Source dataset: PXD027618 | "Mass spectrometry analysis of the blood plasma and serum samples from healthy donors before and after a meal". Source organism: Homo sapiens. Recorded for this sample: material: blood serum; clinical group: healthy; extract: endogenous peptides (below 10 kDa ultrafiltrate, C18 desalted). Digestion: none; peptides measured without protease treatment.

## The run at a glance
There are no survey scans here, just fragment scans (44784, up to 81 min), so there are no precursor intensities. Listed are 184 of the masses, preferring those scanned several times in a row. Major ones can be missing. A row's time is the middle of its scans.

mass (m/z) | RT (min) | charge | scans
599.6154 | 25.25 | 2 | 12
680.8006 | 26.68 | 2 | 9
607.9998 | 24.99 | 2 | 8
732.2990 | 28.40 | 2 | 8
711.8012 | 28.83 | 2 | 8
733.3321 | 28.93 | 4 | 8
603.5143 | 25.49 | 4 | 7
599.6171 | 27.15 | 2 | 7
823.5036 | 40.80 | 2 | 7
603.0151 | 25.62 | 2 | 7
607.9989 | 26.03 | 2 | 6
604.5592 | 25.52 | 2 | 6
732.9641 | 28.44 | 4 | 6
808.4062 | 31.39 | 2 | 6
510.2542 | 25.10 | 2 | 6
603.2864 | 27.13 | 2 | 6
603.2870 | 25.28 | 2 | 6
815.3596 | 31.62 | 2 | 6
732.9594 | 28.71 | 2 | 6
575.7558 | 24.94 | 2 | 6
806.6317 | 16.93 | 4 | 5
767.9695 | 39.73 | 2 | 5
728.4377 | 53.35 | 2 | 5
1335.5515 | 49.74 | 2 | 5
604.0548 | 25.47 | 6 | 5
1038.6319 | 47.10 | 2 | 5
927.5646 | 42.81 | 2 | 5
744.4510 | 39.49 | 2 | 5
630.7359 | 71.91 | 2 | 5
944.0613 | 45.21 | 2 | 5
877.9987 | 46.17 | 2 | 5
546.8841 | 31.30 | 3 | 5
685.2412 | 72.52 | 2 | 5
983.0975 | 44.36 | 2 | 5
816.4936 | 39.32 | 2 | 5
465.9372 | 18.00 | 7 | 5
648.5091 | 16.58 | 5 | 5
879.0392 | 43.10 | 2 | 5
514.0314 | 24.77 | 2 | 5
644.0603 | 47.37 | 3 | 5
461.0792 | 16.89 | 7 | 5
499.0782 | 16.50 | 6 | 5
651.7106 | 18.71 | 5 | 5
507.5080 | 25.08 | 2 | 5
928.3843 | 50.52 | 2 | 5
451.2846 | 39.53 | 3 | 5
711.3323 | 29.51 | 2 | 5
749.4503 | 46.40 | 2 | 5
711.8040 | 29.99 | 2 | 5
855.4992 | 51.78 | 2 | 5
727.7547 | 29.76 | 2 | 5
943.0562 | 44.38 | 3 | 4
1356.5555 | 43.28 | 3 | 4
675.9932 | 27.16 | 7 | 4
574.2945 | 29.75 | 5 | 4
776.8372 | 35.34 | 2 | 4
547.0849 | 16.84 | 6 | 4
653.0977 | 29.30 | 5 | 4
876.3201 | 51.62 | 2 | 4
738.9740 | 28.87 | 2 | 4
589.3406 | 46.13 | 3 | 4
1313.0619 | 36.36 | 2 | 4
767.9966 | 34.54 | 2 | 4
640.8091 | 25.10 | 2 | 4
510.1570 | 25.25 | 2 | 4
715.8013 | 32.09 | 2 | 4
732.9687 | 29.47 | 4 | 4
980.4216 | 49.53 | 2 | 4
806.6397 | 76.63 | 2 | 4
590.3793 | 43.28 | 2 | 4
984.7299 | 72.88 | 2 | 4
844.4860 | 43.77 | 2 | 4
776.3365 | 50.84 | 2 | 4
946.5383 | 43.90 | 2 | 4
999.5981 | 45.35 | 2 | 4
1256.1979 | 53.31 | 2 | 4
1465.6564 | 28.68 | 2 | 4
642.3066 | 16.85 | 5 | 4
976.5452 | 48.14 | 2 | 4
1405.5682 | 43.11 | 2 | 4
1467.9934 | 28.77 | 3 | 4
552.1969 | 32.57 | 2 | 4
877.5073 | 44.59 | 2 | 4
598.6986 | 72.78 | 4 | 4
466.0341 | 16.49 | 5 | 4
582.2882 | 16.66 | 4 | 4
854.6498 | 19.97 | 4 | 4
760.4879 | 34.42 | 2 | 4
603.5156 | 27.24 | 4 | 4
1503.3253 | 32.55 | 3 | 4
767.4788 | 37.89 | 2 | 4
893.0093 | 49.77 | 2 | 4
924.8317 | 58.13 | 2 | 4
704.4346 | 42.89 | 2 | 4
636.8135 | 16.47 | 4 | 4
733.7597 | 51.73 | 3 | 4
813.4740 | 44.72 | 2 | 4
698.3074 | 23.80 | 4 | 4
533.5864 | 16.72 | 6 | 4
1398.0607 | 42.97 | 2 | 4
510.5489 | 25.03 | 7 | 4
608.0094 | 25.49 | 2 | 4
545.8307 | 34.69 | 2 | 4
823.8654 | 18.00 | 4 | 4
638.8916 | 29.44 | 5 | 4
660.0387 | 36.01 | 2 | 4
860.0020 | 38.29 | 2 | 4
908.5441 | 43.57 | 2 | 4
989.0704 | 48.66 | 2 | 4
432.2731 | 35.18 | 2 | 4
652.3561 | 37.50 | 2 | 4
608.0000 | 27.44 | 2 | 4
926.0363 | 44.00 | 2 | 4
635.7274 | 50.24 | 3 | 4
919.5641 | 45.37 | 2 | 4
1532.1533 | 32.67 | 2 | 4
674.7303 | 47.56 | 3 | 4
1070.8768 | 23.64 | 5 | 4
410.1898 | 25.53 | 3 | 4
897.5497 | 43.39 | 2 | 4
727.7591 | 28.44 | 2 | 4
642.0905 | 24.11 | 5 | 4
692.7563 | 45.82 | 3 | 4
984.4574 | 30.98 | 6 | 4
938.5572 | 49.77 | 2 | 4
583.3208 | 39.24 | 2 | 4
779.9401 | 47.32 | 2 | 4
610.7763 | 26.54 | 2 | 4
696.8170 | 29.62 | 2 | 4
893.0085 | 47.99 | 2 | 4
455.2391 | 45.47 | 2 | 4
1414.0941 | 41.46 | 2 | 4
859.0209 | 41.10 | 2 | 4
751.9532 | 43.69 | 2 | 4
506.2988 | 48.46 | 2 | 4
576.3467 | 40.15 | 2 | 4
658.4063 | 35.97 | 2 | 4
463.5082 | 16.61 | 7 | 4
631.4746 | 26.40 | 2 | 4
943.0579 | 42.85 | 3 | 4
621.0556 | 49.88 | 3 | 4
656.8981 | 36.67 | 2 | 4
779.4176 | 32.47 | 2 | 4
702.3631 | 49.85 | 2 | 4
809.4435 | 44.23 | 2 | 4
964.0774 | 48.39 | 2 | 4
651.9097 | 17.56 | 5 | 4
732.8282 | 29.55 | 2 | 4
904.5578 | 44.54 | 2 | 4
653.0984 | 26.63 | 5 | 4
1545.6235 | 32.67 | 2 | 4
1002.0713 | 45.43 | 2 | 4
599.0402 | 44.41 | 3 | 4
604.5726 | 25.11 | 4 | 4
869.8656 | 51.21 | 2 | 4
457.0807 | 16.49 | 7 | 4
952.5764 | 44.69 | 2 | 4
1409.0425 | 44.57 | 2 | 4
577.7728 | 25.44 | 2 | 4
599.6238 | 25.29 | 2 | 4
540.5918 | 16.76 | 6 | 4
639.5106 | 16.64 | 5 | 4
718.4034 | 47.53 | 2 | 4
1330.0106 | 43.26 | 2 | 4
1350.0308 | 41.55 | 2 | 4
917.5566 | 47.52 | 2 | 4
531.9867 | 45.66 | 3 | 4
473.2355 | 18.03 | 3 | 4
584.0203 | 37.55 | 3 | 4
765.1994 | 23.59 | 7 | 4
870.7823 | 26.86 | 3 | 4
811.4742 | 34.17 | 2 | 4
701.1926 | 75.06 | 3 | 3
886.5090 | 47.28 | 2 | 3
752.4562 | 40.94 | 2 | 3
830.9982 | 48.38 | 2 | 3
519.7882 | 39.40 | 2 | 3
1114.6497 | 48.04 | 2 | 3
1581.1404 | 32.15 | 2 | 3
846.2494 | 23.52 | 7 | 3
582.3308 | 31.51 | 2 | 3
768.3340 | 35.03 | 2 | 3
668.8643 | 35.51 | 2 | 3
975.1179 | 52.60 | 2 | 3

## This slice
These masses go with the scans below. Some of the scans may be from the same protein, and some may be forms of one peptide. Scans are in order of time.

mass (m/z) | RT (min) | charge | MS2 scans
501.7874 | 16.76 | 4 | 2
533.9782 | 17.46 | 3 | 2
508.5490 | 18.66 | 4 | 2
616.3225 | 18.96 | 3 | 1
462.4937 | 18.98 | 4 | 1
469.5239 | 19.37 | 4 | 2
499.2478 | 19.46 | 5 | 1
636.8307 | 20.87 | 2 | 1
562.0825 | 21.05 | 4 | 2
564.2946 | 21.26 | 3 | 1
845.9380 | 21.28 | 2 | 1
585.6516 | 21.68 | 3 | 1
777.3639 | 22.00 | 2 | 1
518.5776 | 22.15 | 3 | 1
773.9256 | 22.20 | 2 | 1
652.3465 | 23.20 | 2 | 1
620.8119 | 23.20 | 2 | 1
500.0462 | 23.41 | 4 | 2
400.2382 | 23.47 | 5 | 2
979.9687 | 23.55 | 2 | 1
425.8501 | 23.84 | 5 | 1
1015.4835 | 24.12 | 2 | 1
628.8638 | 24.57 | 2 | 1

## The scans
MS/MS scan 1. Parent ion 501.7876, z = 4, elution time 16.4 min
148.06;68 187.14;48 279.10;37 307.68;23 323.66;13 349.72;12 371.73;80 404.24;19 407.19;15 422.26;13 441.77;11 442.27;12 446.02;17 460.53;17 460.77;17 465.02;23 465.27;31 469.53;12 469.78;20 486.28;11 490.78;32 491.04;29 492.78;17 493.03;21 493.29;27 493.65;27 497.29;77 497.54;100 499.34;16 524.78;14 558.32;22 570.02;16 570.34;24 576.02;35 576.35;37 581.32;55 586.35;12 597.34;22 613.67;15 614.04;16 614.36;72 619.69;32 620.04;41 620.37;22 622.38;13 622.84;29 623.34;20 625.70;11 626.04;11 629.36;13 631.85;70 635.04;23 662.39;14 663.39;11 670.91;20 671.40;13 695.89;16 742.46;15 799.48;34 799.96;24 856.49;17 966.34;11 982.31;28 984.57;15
Peptide candidates:
1. TLRKDKTLLRDEKKME (0.99)
Peak identities:
148.06	y1
279.10	y2
407.19	y3
524.78	y8(2+)
581.32	y9(2+)
631.85	y10(2+)
695.89	y11(2+)
597.34	y14(3+)
635.04	y15(3+)
499.34	b4
614.36	b5
307.68	b5(2+)
742.46	b6
371.73	b6(2+)
422.26	b7(2+)
670.91	b11(2+)
799.48	b13(2+)
576.02	b14(3+)
619.69	b15(3+)
323.66	y5-18(2+)
622.84	y10-18(2+)
623.34	y10-17(2+)
662.39	b11-17(2+)
187.14	a2
497.29	p-18(4+)
497.54	p-17(4+)

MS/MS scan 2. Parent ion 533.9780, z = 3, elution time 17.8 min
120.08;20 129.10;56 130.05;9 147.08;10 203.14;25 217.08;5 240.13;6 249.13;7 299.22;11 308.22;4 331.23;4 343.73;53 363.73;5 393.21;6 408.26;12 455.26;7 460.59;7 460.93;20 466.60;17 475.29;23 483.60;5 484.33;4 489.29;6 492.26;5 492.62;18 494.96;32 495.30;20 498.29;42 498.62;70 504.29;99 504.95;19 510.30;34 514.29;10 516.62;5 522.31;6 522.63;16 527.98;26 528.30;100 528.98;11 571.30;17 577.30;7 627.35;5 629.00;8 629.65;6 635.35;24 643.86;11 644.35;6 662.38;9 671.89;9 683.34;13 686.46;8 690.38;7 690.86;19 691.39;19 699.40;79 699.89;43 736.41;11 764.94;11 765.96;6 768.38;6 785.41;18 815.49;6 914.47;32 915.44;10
Peptide candidates:
1. KERELEEARKKLA (0.99)
Peak identities:
203.14	y2
331.23	y3
308.22	y5(2+)
686.46	y6
343.73	y6(2+)
408.26	y7(2+)
671.89	y11(2+)
736.41	y12(2+)
785.41	b6
393.21	b6(2+)
914.47	b7
571.30	b9(2+)
635.35	b10(2+)
699.40	b11(2+)
240.13	b2-18
768.38	b6-17
690.38	b11-18(2+)
527.98	p-18(3+)
528.30	p-17(3+)

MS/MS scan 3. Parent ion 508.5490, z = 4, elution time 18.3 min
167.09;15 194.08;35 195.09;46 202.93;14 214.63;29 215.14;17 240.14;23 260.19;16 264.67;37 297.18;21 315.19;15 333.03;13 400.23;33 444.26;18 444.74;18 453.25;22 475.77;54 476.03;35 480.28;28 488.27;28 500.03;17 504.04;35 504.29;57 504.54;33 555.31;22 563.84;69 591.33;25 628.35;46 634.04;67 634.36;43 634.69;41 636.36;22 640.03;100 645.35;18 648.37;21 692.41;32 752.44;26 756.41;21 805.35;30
Peptide candidates:
1. RKDKTLLRDEKKMEKL (0.99)
Peak identities:
260.19	y2
648.37	y5
453.25	y7(2+)
752.44	y12(2+)
400.23	b3
264.67	b4(2+)
315.19	b5(2+)
563.84	b9(2+)
628.35	b10(2+)
692.41	b11(2+)
591.33	b14(3+)
634.04	b15(3+)
444.26	y7-18(2+)
444.74	y7-17(2+)
636.36	y10-18(2+)
504.04	p-18(4+)
504.29	p-17(4+)
215.14	internal TL

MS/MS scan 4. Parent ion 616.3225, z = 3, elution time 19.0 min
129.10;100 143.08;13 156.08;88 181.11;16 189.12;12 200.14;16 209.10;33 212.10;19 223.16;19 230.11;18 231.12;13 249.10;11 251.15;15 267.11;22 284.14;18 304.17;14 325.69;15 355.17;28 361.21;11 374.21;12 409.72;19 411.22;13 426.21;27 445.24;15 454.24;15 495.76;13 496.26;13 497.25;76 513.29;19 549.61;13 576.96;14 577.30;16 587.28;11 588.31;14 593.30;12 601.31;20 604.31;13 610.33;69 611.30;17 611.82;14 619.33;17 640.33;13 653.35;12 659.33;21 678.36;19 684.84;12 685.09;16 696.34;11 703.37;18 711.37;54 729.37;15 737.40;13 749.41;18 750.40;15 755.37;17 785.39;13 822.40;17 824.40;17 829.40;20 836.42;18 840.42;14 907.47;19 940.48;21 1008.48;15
Peptide candidates:
1. HAAKQAAASATQTIAAAQH (0.99)
Peak identities:
156.08	y1
284.14	y2
355.17	y3
426.21	y4
497.25	y5
610.33	y6
711.37	y7
940.48	y9
209.10	b2
304.17	b6(2+)
678.36	b7
749.41	b8
836.42	b9
907.47	b10
454.24	b10(2+)
619.33	b13(2+)
267.11	y2-17
593.30	y6-17
822.40	y8-17
411.22	y8-18(2+)
611.82	y13-18(2+)
409.72	b9-18(2+)
445.24	b10-18(2+)
495.76	b11-18(2+)
181.11	a2
143.08	internal AA
200.14	internal AK
212.10	internal TQ-18
230.11	internal TQ
496.26	b11-18(2+) iso1

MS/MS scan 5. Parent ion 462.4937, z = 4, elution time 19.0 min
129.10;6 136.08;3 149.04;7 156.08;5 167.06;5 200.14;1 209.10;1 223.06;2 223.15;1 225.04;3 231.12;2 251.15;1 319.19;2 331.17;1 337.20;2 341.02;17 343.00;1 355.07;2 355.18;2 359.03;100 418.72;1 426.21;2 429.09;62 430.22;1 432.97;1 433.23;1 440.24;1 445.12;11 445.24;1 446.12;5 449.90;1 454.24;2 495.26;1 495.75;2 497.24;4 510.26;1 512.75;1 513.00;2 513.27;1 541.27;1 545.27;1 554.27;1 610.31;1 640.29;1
Same neutral mass as scan 4, at another charge and at about the same time. Recurring here: scan 4's b2, b10(2+), y1, y3, y4 and y5.
Peptide candidates:
1. HAAKQAAASATQTIAAAQH (0.90)
Peak identities:
156.08	y1
355.18	y3
426.21	y4
497.24	y5
209.10	b2
418.72	b9(2+)
454.24	b10(2+)
541.27	y11-17(2+)
331.17	b7-17(2+)
445.24	b10-18(2+)
495.75	b11-18(2+)
610.31	b13-18(2+)

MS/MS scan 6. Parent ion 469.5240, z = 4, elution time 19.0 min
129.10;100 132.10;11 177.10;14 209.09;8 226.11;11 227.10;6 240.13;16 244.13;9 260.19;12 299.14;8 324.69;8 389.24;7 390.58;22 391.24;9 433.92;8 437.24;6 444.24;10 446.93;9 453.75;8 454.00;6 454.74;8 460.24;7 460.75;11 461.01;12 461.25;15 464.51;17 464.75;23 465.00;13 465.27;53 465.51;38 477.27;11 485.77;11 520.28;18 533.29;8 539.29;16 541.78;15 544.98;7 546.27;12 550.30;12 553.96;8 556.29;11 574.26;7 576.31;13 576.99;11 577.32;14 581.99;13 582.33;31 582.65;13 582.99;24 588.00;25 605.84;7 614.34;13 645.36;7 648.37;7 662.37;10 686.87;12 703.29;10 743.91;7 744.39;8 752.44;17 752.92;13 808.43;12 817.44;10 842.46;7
Compared with scan 3, the neutral mass is about 156.10 Da lighter. The peaks in common include that scan's y2 and y5. Moved by the same mass, divided by the ion's charge: that scan's b3 to 244.13 (b2 here), b10(2+) to 550.30 (b9(2+) here), b14(3+) to 539.29 (b13(3+) here), b15(3+) to 581.99 (b14(3+) here).
Peptide candidates:
1. KDKTLLRDEKKMEKL (0.99)
Peak identities:
132.10	y1
260.19	y2
389.24	y3
520.28	y4
648.37	y5
324.69	y5(2+)
645.36	y10(2+)
582.99	y14(3+)
244.13	b2
550.30	b9(2+)
808.43	b13(2+)
539.29	b13(3+)
581.99	b14(3+)
743.91	y12-17(2+)
226.11	b2-18
227.10	b2-17
477.27	b8-17(2+)
541.78	b9-17(2+)
605.84	b10-17(2+)
465.27	p-17(4+)
465.51	p-17(4+) iso1

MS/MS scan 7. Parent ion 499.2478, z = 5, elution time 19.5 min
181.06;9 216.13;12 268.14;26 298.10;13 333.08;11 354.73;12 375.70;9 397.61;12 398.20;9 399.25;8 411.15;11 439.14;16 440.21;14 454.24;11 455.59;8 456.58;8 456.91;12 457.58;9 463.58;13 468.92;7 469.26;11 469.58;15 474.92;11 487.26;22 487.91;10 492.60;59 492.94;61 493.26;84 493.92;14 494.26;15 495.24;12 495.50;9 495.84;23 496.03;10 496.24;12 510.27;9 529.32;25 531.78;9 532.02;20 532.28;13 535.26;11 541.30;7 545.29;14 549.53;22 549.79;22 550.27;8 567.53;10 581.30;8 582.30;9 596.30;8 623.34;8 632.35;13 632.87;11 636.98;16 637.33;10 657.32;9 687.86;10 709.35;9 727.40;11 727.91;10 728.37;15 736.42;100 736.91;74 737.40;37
Peptide candidates:
1. [-17.0265]-QDAASKAWRKNKMDESKHEIH (0.90)
Peak identities:
398.20	y3
535.26	y4
268.14	y4(2+)
375.70	y6(2+)
440.21	y7(2+)
636.98	y15(3+)
298.10	b3
456.58	b12(3+)
439.14	b5-17
495.84	p-17(5+)
456.91	b12(3+) iso1

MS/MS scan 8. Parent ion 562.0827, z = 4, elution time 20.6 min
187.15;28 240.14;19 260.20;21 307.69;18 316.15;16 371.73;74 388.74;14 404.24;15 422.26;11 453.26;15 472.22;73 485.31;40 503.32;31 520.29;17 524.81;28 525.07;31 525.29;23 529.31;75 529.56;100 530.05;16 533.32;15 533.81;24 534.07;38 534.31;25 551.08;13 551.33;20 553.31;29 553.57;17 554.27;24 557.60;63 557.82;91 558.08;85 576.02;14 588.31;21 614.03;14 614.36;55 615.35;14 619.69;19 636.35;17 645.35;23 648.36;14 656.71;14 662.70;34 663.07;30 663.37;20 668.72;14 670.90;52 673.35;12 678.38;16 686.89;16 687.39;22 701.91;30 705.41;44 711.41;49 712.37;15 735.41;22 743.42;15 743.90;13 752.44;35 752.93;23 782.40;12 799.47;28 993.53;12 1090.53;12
Compared with scan 3, this peptide measures about 214.13 Da heavier. The peaks in common include scan 3's y2, y5, y7(2+) and y12(2+). Moved by the same mass, divided by the ion's charge: that scan's b3 to 614.36 (b5 here), b4(2+) to 371.73 (b6(2+) here), b5(2+) to 422.26 (b7(2+) here), b9(2+) to 670.90 (b11(2+) here), b10(2+) to 735.41 (b12(2+) here).
Peptide candidates:
1. TLRKDKTLLRDEKKMEKL (0.99)
Peak identities:
260.20	y2
520.29	y4
648.36	y5
388.74	y6(2+)
453.26	y7(2+)
701.91	y11(2+)
752.44	y12(2+)
614.36	b5
307.69	b5(2+)
371.73	b6(2+)
422.26	b7(2+)
670.90	b11(2+)
735.41	b12(2+)
799.47	b13(2+)
533.32	b13(3+)
576.02	b14(3+)
619.69	b15(3+)
662.70	b16(3+)
705.41	b17(3+)
636.35	y10-18(2+)
743.42	y12-18(2+)
743.90	y12-17(2+)
187.15	a2
557.82	p-17(4+)

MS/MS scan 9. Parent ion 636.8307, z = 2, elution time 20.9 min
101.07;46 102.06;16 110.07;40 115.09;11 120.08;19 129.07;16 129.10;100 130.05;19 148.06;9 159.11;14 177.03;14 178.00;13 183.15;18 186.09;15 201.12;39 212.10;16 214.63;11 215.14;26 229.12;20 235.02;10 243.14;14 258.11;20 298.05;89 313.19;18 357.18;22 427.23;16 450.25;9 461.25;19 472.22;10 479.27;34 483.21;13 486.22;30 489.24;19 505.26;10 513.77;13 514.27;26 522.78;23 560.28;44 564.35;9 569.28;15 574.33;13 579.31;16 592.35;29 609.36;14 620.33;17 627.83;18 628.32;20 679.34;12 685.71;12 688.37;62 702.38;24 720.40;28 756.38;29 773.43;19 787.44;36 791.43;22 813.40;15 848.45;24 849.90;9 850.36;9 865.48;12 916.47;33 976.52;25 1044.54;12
Peptide candidates:
1. DLQEVKAAARDG (0.99)
Peak identities:
489.24	y5
560.28	y6
688.37	y7
787.44	y8
916.47	y9
1044.54	y10
522.78	y10(2+)
579.31	y11(2+)
229.12	b2
357.18	b3
486.22	b4
472.22	y5-17
513.77	y10-18(2+)
201.12	a2
627.83	p-18(2+)
628.32	p-17(2+)
101.07	Q immonium
102.06	E immonium

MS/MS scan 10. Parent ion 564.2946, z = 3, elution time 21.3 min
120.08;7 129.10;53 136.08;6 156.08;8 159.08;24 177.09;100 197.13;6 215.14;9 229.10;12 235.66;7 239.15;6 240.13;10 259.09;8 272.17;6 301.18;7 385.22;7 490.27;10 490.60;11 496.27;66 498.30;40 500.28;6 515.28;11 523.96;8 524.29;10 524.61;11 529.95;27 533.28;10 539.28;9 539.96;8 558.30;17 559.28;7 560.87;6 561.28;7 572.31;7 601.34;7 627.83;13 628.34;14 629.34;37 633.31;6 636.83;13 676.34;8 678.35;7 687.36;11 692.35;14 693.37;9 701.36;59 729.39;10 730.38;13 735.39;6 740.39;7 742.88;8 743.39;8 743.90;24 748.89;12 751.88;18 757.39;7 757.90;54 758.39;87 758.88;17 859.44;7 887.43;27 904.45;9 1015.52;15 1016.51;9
Peptide candidates:
1. VRELMEEKKEEITG (0.99)
Peak identities:
177.09	y2
676.34	y6
385.22	b3
498.30	b4
629.34	b5
758.39	b6
887.43	b7
1015.52	b8
572.31	b9(2+)
636.83	b10(2+)
701.36	b11(2+)
757.90	b12(2+)
159.08	y2-18
239.15	b2-17
627.83	b10-18(2+)
692.35	b11-18(2+)
748.89	b12-18(2+)
558.30	p-18(3+)
197.13	internal IT-18
215.14	internal IT
259.09	internal EE

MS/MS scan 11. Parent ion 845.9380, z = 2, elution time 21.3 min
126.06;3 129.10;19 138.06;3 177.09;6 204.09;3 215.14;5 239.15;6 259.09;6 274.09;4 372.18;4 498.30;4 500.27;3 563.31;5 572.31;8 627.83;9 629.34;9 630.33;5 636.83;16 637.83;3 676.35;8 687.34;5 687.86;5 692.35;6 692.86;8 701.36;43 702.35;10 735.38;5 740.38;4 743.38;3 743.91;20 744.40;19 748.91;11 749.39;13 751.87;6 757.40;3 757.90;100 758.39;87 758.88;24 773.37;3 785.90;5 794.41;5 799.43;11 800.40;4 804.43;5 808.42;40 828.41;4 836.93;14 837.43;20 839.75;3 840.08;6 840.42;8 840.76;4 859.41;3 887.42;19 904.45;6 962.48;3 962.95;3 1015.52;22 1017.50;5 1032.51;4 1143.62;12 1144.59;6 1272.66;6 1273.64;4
Same neutral mass as scan 10, in a different charge state and at about the same time. Shared peaks include that scan's b7, b8, b9(2+), b10(2+), b11(2+), b12(2+), y2 and y6.
Peptide candidates:
1. VRELMEEKKEEITG (0.99)
Peak identities:
177.09	y2
676.35	y6
498.30	b4
629.34	b5
758.39	b6
887.42	b7
1015.52	b8
1143.62	b9
572.31	b9(2+)
1272.66	b10
636.83	b10(2+)
701.36	b11(2+)
757.90	b12(2+)
808.42	b13(2+)
239.15	b2-17
740.38	b6-18
563.31	b9-18(2+)
627.83	b10-18(2+)
692.35	b11-18(2+)
692.86	b11-17(2+)
749.39	b12-17(2+)
799.43	b13-18(2+)
836.93	p-18(2+)
837.43	p-17(2+)
215.14	internal IT
259.09	internal EE
372.18	internal EEI
500.27	internal KEEI

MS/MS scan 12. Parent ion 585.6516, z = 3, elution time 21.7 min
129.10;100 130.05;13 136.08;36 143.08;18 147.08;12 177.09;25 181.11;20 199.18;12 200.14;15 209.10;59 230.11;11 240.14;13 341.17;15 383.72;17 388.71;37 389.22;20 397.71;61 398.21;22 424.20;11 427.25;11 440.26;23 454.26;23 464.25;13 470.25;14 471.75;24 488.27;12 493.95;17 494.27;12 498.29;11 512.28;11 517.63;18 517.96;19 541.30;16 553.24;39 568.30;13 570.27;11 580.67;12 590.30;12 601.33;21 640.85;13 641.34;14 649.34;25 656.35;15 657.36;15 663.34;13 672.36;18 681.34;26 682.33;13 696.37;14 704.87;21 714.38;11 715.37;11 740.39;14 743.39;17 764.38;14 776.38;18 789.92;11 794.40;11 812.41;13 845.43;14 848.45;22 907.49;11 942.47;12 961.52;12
Peptide candidates:
1. HASQEKLISSAKQVAAS (0.99)
Peak identities:
177.09	y2
848.45	y9
961.52	y10
209.10	b2
424.20	b4
553.24	b5
681.34	b6
341.17	b6(2+)
794.40	b7
397.71	b7(2+)
907.49	b8
454.26	b8(2+)
640.85	b12(2+)
704.87	b13(2+)
789.92	b15(2+)
230.11	y3-18
657.36	y7-17
743.39	y8-18
388.71	b7-18(2+)
696.37	b13-17(2+)
181.11	a2

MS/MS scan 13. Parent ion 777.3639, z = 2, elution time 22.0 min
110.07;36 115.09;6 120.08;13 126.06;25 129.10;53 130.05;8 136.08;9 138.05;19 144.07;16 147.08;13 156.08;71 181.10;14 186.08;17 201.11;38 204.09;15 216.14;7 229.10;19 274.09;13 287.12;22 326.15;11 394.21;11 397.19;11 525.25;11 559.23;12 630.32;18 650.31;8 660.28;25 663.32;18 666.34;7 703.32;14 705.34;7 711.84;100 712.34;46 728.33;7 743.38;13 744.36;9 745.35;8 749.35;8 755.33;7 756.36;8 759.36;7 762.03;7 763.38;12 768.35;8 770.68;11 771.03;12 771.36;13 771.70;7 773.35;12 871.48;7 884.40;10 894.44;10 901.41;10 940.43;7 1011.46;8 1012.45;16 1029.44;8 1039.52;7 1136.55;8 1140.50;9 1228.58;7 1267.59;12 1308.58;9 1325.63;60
Peptide candidates:
1. MPPAQQQITSGQMH (0.99)
Peak identities:
156.08	y1
287.12	y2
559.23	y5
660.28	y6
1228.58	y11
1325.63	y12
663.32	y12(2+)
711.84	y13(2+)
229.10	b2
326.15	b3
397.19	b4
525.25	b5
884.40	y8-17
1011.46	y9-18
1012.45	y9-17
703.32	y13-17(2+)
201.11	a2
394.21	internal PPAQ
110.07	H immonium

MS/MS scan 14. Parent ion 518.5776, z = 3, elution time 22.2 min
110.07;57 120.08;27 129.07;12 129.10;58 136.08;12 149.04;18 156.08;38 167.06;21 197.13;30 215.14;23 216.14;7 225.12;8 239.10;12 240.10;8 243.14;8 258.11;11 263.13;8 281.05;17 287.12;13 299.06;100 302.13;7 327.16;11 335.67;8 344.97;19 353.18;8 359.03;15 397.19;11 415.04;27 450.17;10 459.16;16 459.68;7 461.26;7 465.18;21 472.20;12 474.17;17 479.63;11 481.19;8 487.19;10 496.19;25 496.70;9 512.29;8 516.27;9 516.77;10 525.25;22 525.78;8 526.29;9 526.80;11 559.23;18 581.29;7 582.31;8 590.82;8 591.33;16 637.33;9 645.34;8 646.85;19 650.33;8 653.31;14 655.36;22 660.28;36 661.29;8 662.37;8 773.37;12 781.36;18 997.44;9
Same neutral mass as scan 13, in a different charge state and at about the same time. The peaks in common include that scan's b4, b5, y1, y2, y5 and y6.
Peptide candidates:
1. MPPAQQQITSGQMH (0.99)
Peak identities:
156.08	y1
287.12	y2
472.20	y4
559.23	y5
660.28	y6
773.37	y7
397.19	b4
525.25	b5
653.31	b6
781.36	b7
650.33	internal PPAQQQ
110.07	H immonium

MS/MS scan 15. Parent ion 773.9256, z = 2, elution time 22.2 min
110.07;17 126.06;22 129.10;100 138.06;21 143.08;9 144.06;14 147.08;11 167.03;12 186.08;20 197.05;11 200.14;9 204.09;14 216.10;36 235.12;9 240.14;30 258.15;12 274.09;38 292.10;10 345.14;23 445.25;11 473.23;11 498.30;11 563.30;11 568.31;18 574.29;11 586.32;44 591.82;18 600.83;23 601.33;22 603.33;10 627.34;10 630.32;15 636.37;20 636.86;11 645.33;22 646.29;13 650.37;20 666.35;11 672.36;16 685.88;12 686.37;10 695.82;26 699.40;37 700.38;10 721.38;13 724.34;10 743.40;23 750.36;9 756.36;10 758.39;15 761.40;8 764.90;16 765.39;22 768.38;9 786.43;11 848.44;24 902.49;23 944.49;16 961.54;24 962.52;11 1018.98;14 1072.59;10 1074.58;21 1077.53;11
Against scan 12, the neutral mass is about 208.10 Da lighter. The peaks in common include that scan's y9 and y10. Moved by the same mass, divided by the ion's charge: scan 12's b4 to 216.10 (b2 here), b5 to 345.14 (b3 here), b8 to 699.40 (b6 here), b13(2+) to 600.83 (b11(2+) here), b15(2+) to 685.88 (b13(2+) here).
Peptide candidates:
1. SQEKLISSAKQVAAS (0.99)
Peak identities:
603.33	y6
761.40	y8
848.44	y9
961.54	y10
216.10	b2
345.14	b3
473.23	b4
586.32	b5
699.40	b6
786.43	b7
944.49	b9
1072.59	b10
600.83	b11(2+)
650.37	b12(2+)
685.88	b13(2+)
743.40	y8-18
568.31	b5-18
591.82	b11-18(2+)

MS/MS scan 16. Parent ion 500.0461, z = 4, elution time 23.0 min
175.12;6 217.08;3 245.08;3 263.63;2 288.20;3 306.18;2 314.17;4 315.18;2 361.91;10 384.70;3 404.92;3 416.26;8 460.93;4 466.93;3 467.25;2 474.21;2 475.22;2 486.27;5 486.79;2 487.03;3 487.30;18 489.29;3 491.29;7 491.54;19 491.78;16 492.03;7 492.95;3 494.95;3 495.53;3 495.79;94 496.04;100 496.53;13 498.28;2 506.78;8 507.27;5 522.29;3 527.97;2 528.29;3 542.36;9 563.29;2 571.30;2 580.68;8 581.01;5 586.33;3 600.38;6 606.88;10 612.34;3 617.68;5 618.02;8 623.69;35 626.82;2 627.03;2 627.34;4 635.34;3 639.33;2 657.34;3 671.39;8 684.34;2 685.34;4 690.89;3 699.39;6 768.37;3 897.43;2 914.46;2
Relative to scan 2, this peptide measures about 397.24 Da heavier. Shared peaks include scan 2's b7, b9(2+), b10(2+) and b11(2+). Shifted by that mass, divided by the ion's charge: that scan's y2 to 600.38 (y5 here), y6(2+) to 542.36 (y9(2+) here), y7(2+) to 606.88 (y10(2+) here).
Peptide candidates:
1. KERELEEARKKLAQIR (0.99)
Peak identities:
175.12	y1
288.20	y2
416.26	y3
487.30	y4
600.38	y5
542.36	y9(2+)
361.91	y9(3+)
606.88	y10(2+)
404.92	y10(3+)
671.39	y11(2+)
580.68	y14(3+)
623.69	y15(3+)
914.46	b7
571.30	b9(2+)
635.34	b10(2+)
699.39	b11(2+)
527.97	b13(3+)
263.63	b4-17(2+)
384.70	b6-17(2+)
897.43	b7-17
690.89	b11-17(2+)
495.79	p-17(4+)
496.04	p-17(4+) iso1

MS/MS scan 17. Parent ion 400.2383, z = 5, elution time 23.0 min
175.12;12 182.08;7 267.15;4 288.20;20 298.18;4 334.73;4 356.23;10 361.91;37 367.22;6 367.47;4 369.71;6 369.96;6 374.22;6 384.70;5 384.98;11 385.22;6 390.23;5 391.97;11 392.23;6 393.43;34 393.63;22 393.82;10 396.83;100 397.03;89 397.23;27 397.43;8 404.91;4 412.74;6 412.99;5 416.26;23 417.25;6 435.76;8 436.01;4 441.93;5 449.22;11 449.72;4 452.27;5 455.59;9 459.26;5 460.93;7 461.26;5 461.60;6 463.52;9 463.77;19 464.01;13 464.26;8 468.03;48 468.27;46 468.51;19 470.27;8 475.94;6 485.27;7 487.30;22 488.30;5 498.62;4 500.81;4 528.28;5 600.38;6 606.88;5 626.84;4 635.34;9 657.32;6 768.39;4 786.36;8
The same neutral mass as scan 16, in a different charge state and at about the same time. Shared peaks include that scan's y1, y2, y3, y4, y5, y9(3+), y10(2+) and y10(3+).
Peptide candidates:
1. KERELEEARKKLAQIR (0.99)
Peak identities:
175.12	y1
288.20	y2
416.26	y3
487.30	y4
600.38	y5
361.91	y9(3+)
606.88	y10(2+)
404.91	y10(3+)
635.34	b10(2+)
470.27	y4-17
356.23	y6-17(2+)
397.23	b3-17
768.39	b6-17
384.70	b6-17(2+)
449.22	b7-17(2+)
626.84	b10-17(2+)
396.83	p-17(5+)

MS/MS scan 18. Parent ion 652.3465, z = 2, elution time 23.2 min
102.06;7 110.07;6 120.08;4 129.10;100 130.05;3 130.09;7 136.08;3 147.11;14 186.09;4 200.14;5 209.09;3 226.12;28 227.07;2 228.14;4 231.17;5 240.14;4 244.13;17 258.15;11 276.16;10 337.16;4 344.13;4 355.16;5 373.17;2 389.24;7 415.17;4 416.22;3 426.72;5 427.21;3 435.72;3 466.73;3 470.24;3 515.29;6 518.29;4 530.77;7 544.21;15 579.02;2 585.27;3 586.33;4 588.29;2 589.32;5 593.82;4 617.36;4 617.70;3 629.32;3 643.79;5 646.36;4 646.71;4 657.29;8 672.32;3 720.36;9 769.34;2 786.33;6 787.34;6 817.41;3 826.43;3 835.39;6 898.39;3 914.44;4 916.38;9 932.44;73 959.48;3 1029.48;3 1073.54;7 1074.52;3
Peptide candidates:
1. SAKEVANSTANLV (0.90)
Peak identities:
231.17	y2
416.22	b4
515.29	b5
586.33	b6
959.48	b10
1073.54	b11
593.82	b12(2+)
435.72	b9-18(2+)
102.06	E immonium

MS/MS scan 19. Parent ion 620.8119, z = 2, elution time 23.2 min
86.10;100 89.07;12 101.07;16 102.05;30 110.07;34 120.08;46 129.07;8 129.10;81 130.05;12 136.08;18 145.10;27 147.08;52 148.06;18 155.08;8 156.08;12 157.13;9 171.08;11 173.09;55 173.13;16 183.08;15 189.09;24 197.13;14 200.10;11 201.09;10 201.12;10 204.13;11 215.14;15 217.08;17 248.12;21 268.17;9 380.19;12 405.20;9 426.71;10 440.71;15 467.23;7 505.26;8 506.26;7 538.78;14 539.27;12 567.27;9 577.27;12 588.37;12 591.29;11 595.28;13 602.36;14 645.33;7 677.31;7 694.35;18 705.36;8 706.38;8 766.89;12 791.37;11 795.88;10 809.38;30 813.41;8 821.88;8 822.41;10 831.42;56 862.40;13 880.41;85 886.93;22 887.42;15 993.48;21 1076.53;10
Peptide candidates:
1. EIHSQVDAITAG (0.99)
Peak identities:
147.08	y2
248.12	y3
380.19	b3
467.23	b4
595.28	b5
694.35	b6
809.38	b7
880.41	b8
440.71	b8(2+)
577.27	b5-18
791.37	b7-18
862.40	b8-18
1076.53	b10-18
538.78	b10-18(2+)
539.27	b10-17(2+)
102.05	a1
215.14	a2
145.10	internal TA-28
155.08	internal TA-18
173.09	internal TA
86.10	L/I immonium
101.07	Q immonium
110.07	H immonium

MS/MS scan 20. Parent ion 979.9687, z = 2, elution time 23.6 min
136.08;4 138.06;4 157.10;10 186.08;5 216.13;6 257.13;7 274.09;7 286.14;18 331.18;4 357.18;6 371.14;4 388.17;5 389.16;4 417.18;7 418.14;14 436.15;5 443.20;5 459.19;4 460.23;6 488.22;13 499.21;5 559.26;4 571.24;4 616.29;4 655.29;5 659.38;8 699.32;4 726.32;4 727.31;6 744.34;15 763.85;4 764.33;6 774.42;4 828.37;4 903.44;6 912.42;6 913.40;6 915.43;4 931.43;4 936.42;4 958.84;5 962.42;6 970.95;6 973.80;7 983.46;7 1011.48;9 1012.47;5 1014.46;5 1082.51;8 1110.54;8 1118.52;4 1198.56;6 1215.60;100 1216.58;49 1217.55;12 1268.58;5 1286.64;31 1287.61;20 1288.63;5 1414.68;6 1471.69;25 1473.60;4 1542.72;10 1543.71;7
Peptide candidates:
1. GVEMAGQAPSQEDRAQVVS (0.99)
Peak identities:
659.38	y6
774.42	y7
903.44	y8
1215.60	y11
1286.64	y12
1414.68	y13
1471.69	y14
1542.72	y15
157.10	b2
286.14	b3
417.18	b4
488.22	b5
744.34	b8
764.33	b15(2+)
828.37	b16(2+)
1198.56	y11-17
655.29	b7-18
726.32	b8-18
727.31	b8-17
460.23	a5
970.95	p-18(2+)
257.13	internal AGQ
388.17	internal MAGQ

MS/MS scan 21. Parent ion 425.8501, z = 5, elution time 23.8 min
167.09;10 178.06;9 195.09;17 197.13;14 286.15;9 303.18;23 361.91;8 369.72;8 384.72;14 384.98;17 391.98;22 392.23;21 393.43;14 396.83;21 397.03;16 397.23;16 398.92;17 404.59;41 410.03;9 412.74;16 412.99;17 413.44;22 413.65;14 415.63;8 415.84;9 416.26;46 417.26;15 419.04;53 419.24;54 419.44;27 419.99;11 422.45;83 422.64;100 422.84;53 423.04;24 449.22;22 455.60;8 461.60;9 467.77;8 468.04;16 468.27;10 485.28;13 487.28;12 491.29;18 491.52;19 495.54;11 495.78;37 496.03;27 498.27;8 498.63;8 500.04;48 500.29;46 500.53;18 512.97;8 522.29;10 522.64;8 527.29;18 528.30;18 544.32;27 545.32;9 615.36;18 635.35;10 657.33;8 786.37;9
Compared with scan 16, the neutral mass is about 128.06 Da heavier. Recurring here: that scan's b10(2+). Moved by the same mass, divided by the ion's charge: scan 16's y1 to 303.18 (y2 here), y2 to 416.26 (y3 here), y3 to 544.32 (y4 here), y4 to 615.36 (y5 here), y9(3+) to 404.59 (y10(3+) here).
Peptide candidates:
1. KERELEEARKKLAQIRQ (0.90)
Peak identities:
303.18	y2
416.26	y3
544.32	y4
615.36	y5
404.59	y10(3+)
635.35	b10(2+)
286.15	y2-17
527.29	y4-17
449.22	b7-17(2+)
422.45	p-17(5+)
485.28	internal EARK

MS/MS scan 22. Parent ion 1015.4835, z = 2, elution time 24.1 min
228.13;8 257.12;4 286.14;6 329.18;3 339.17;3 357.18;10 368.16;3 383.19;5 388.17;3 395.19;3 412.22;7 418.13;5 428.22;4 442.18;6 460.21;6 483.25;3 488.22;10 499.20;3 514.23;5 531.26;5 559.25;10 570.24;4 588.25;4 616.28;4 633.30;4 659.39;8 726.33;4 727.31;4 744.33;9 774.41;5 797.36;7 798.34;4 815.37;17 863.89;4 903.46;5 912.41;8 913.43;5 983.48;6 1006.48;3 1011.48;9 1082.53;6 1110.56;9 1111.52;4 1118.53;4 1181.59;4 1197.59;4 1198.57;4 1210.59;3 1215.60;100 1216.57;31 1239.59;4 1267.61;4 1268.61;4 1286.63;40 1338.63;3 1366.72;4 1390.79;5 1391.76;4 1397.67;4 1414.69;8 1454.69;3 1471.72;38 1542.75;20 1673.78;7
Against scan 20, this peptide measures about 71.03 Da heavier. Recurring here: that scan's y6, y7, y8, y11, y12, y13, y14 and y15. Shifted by that mass: that scan's b2 to 228.13 (b3 here), b3 to 357.18 (b4 here), b4 to 488.22 (b5 here), b5 to 559.25 (b6 here), b8 to 815.37 (b9 here).
Peptide candidates:
1. AGVEMAGQAPSQEDRAQVVS (0.99)
Peak identities:
659.39	y6
774.41	y7
903.46	y8
1118.53	y10
1215.60	y11
1286.63	y12
1414.69	y13
1471.72	y14
1542.75	y15
1673.78	y16
228.13	b3
357.18	b4
488.22	b5
559.25	b6
616.28	b7
744.33	b8
815.37	b9
912.41	b10
863.89	b17(2+)
913.43	b18(2+)
1197.59	y11-18
1198.57	y11-17
1268.61	y12-18
1397.67	y13-17
1454.69	y14-17
339.17	b4-18
726.33	b8-18
727.31	b8-17
797.36	b9-18
798.34	b9-17
329.18	a4
531.26	a6
1006.48	p-18(2+)
257.12	internal AGQ
286.14	internal GVE
388.17	internal MAGQ

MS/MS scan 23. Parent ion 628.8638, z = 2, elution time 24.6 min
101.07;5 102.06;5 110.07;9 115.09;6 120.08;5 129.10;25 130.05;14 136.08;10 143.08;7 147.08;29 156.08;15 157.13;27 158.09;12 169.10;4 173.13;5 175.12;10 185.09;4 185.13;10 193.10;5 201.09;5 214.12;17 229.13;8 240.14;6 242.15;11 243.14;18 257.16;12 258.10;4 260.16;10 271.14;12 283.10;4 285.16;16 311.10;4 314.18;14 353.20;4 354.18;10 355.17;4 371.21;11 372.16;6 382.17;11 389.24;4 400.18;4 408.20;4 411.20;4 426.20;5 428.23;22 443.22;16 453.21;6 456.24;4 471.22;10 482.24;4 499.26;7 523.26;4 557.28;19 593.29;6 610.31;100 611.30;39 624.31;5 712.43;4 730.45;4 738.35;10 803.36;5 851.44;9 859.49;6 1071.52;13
Peptide candidates:
1. AAAAIEAAAKKLE (0.90)
Peak identities:
389.24	y3
730.45	y7
859.49	y8
143.08	b2
214.12	b3
285.16	b4
130.05	y1-18
115.09	a2
257.16	a4
102.06	E immonium

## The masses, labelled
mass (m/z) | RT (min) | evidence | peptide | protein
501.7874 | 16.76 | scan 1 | TLRKDKTLLRDEKKME | TLN1
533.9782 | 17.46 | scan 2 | KERELEEARKKLA | TLN1 (or a close relative)
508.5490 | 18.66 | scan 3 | RKDKTLLRDEKKMEKL | TLN1
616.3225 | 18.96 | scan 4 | HAAKQAAASATQTIAAAQH | TLN1
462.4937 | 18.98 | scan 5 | HAAKQAAASATQTIAAAQH | TLN1
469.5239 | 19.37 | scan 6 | KDKTLLRDEKKMEKL | TLN1
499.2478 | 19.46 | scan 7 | [-17.0265]-QDAASKAWRKNKMDESKHEIH | TLN1
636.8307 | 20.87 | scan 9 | DLQEVKAAARDG | TLN1
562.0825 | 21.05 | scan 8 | TLRKDKTLLRDEKKMEKL | TLN1
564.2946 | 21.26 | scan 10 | VRELMEEKKEEITG | TLN1
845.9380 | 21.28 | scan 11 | VRELMEEKKEEITG | TLN1
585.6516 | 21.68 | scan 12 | HASQEKLISSAKQVAAS | TLN1
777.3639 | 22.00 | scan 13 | MPPAQQQITSGQMH | TLN1
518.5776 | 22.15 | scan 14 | MPPAQQQITSGQMH | TLN1
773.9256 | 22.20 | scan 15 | SQEKLISSAKQVAAS | TLN1
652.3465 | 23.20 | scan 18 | SAKEVANSTANLV | TLN1 (or a close relative)
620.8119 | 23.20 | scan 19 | EIHSQVDAITAG | TLN1 (or a close relative)
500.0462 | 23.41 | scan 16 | KERELEEARKKLAQIR | TLN1 (or a close relative)
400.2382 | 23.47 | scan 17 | KERELEEARKKLAQIR | TLN1 (or a close relative)
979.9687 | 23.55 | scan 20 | GVEMAGQAPSQEDRAQVVS | TLN1
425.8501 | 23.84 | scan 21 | KERELEEARKKLAQIRQ | TLN1 (or a close relative)
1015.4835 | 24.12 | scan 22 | AGVEMAGQAPSQEDRAQVVS | TLN1
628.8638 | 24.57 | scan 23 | AAAAIEAAAKKLE | TLN1

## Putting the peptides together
- Scans 1, 2, 3, 4, 5, 6, 7, 8, 9, 10, 11, 12, 13, 14, 15, 16, 17, 18, 19, 20, 21, 22 and 23: 19 peptides of Talin-1 (TLN1, Q9Y490). These scans cover residues 130-161, 468-481, 524-553, 919-937, 1063-1074, 1284-1303, 1528-1540, 2312-2324, 2418-2434 and 2511-2527 of its 2541 residues. 5 of the peptides could also come from a close relative.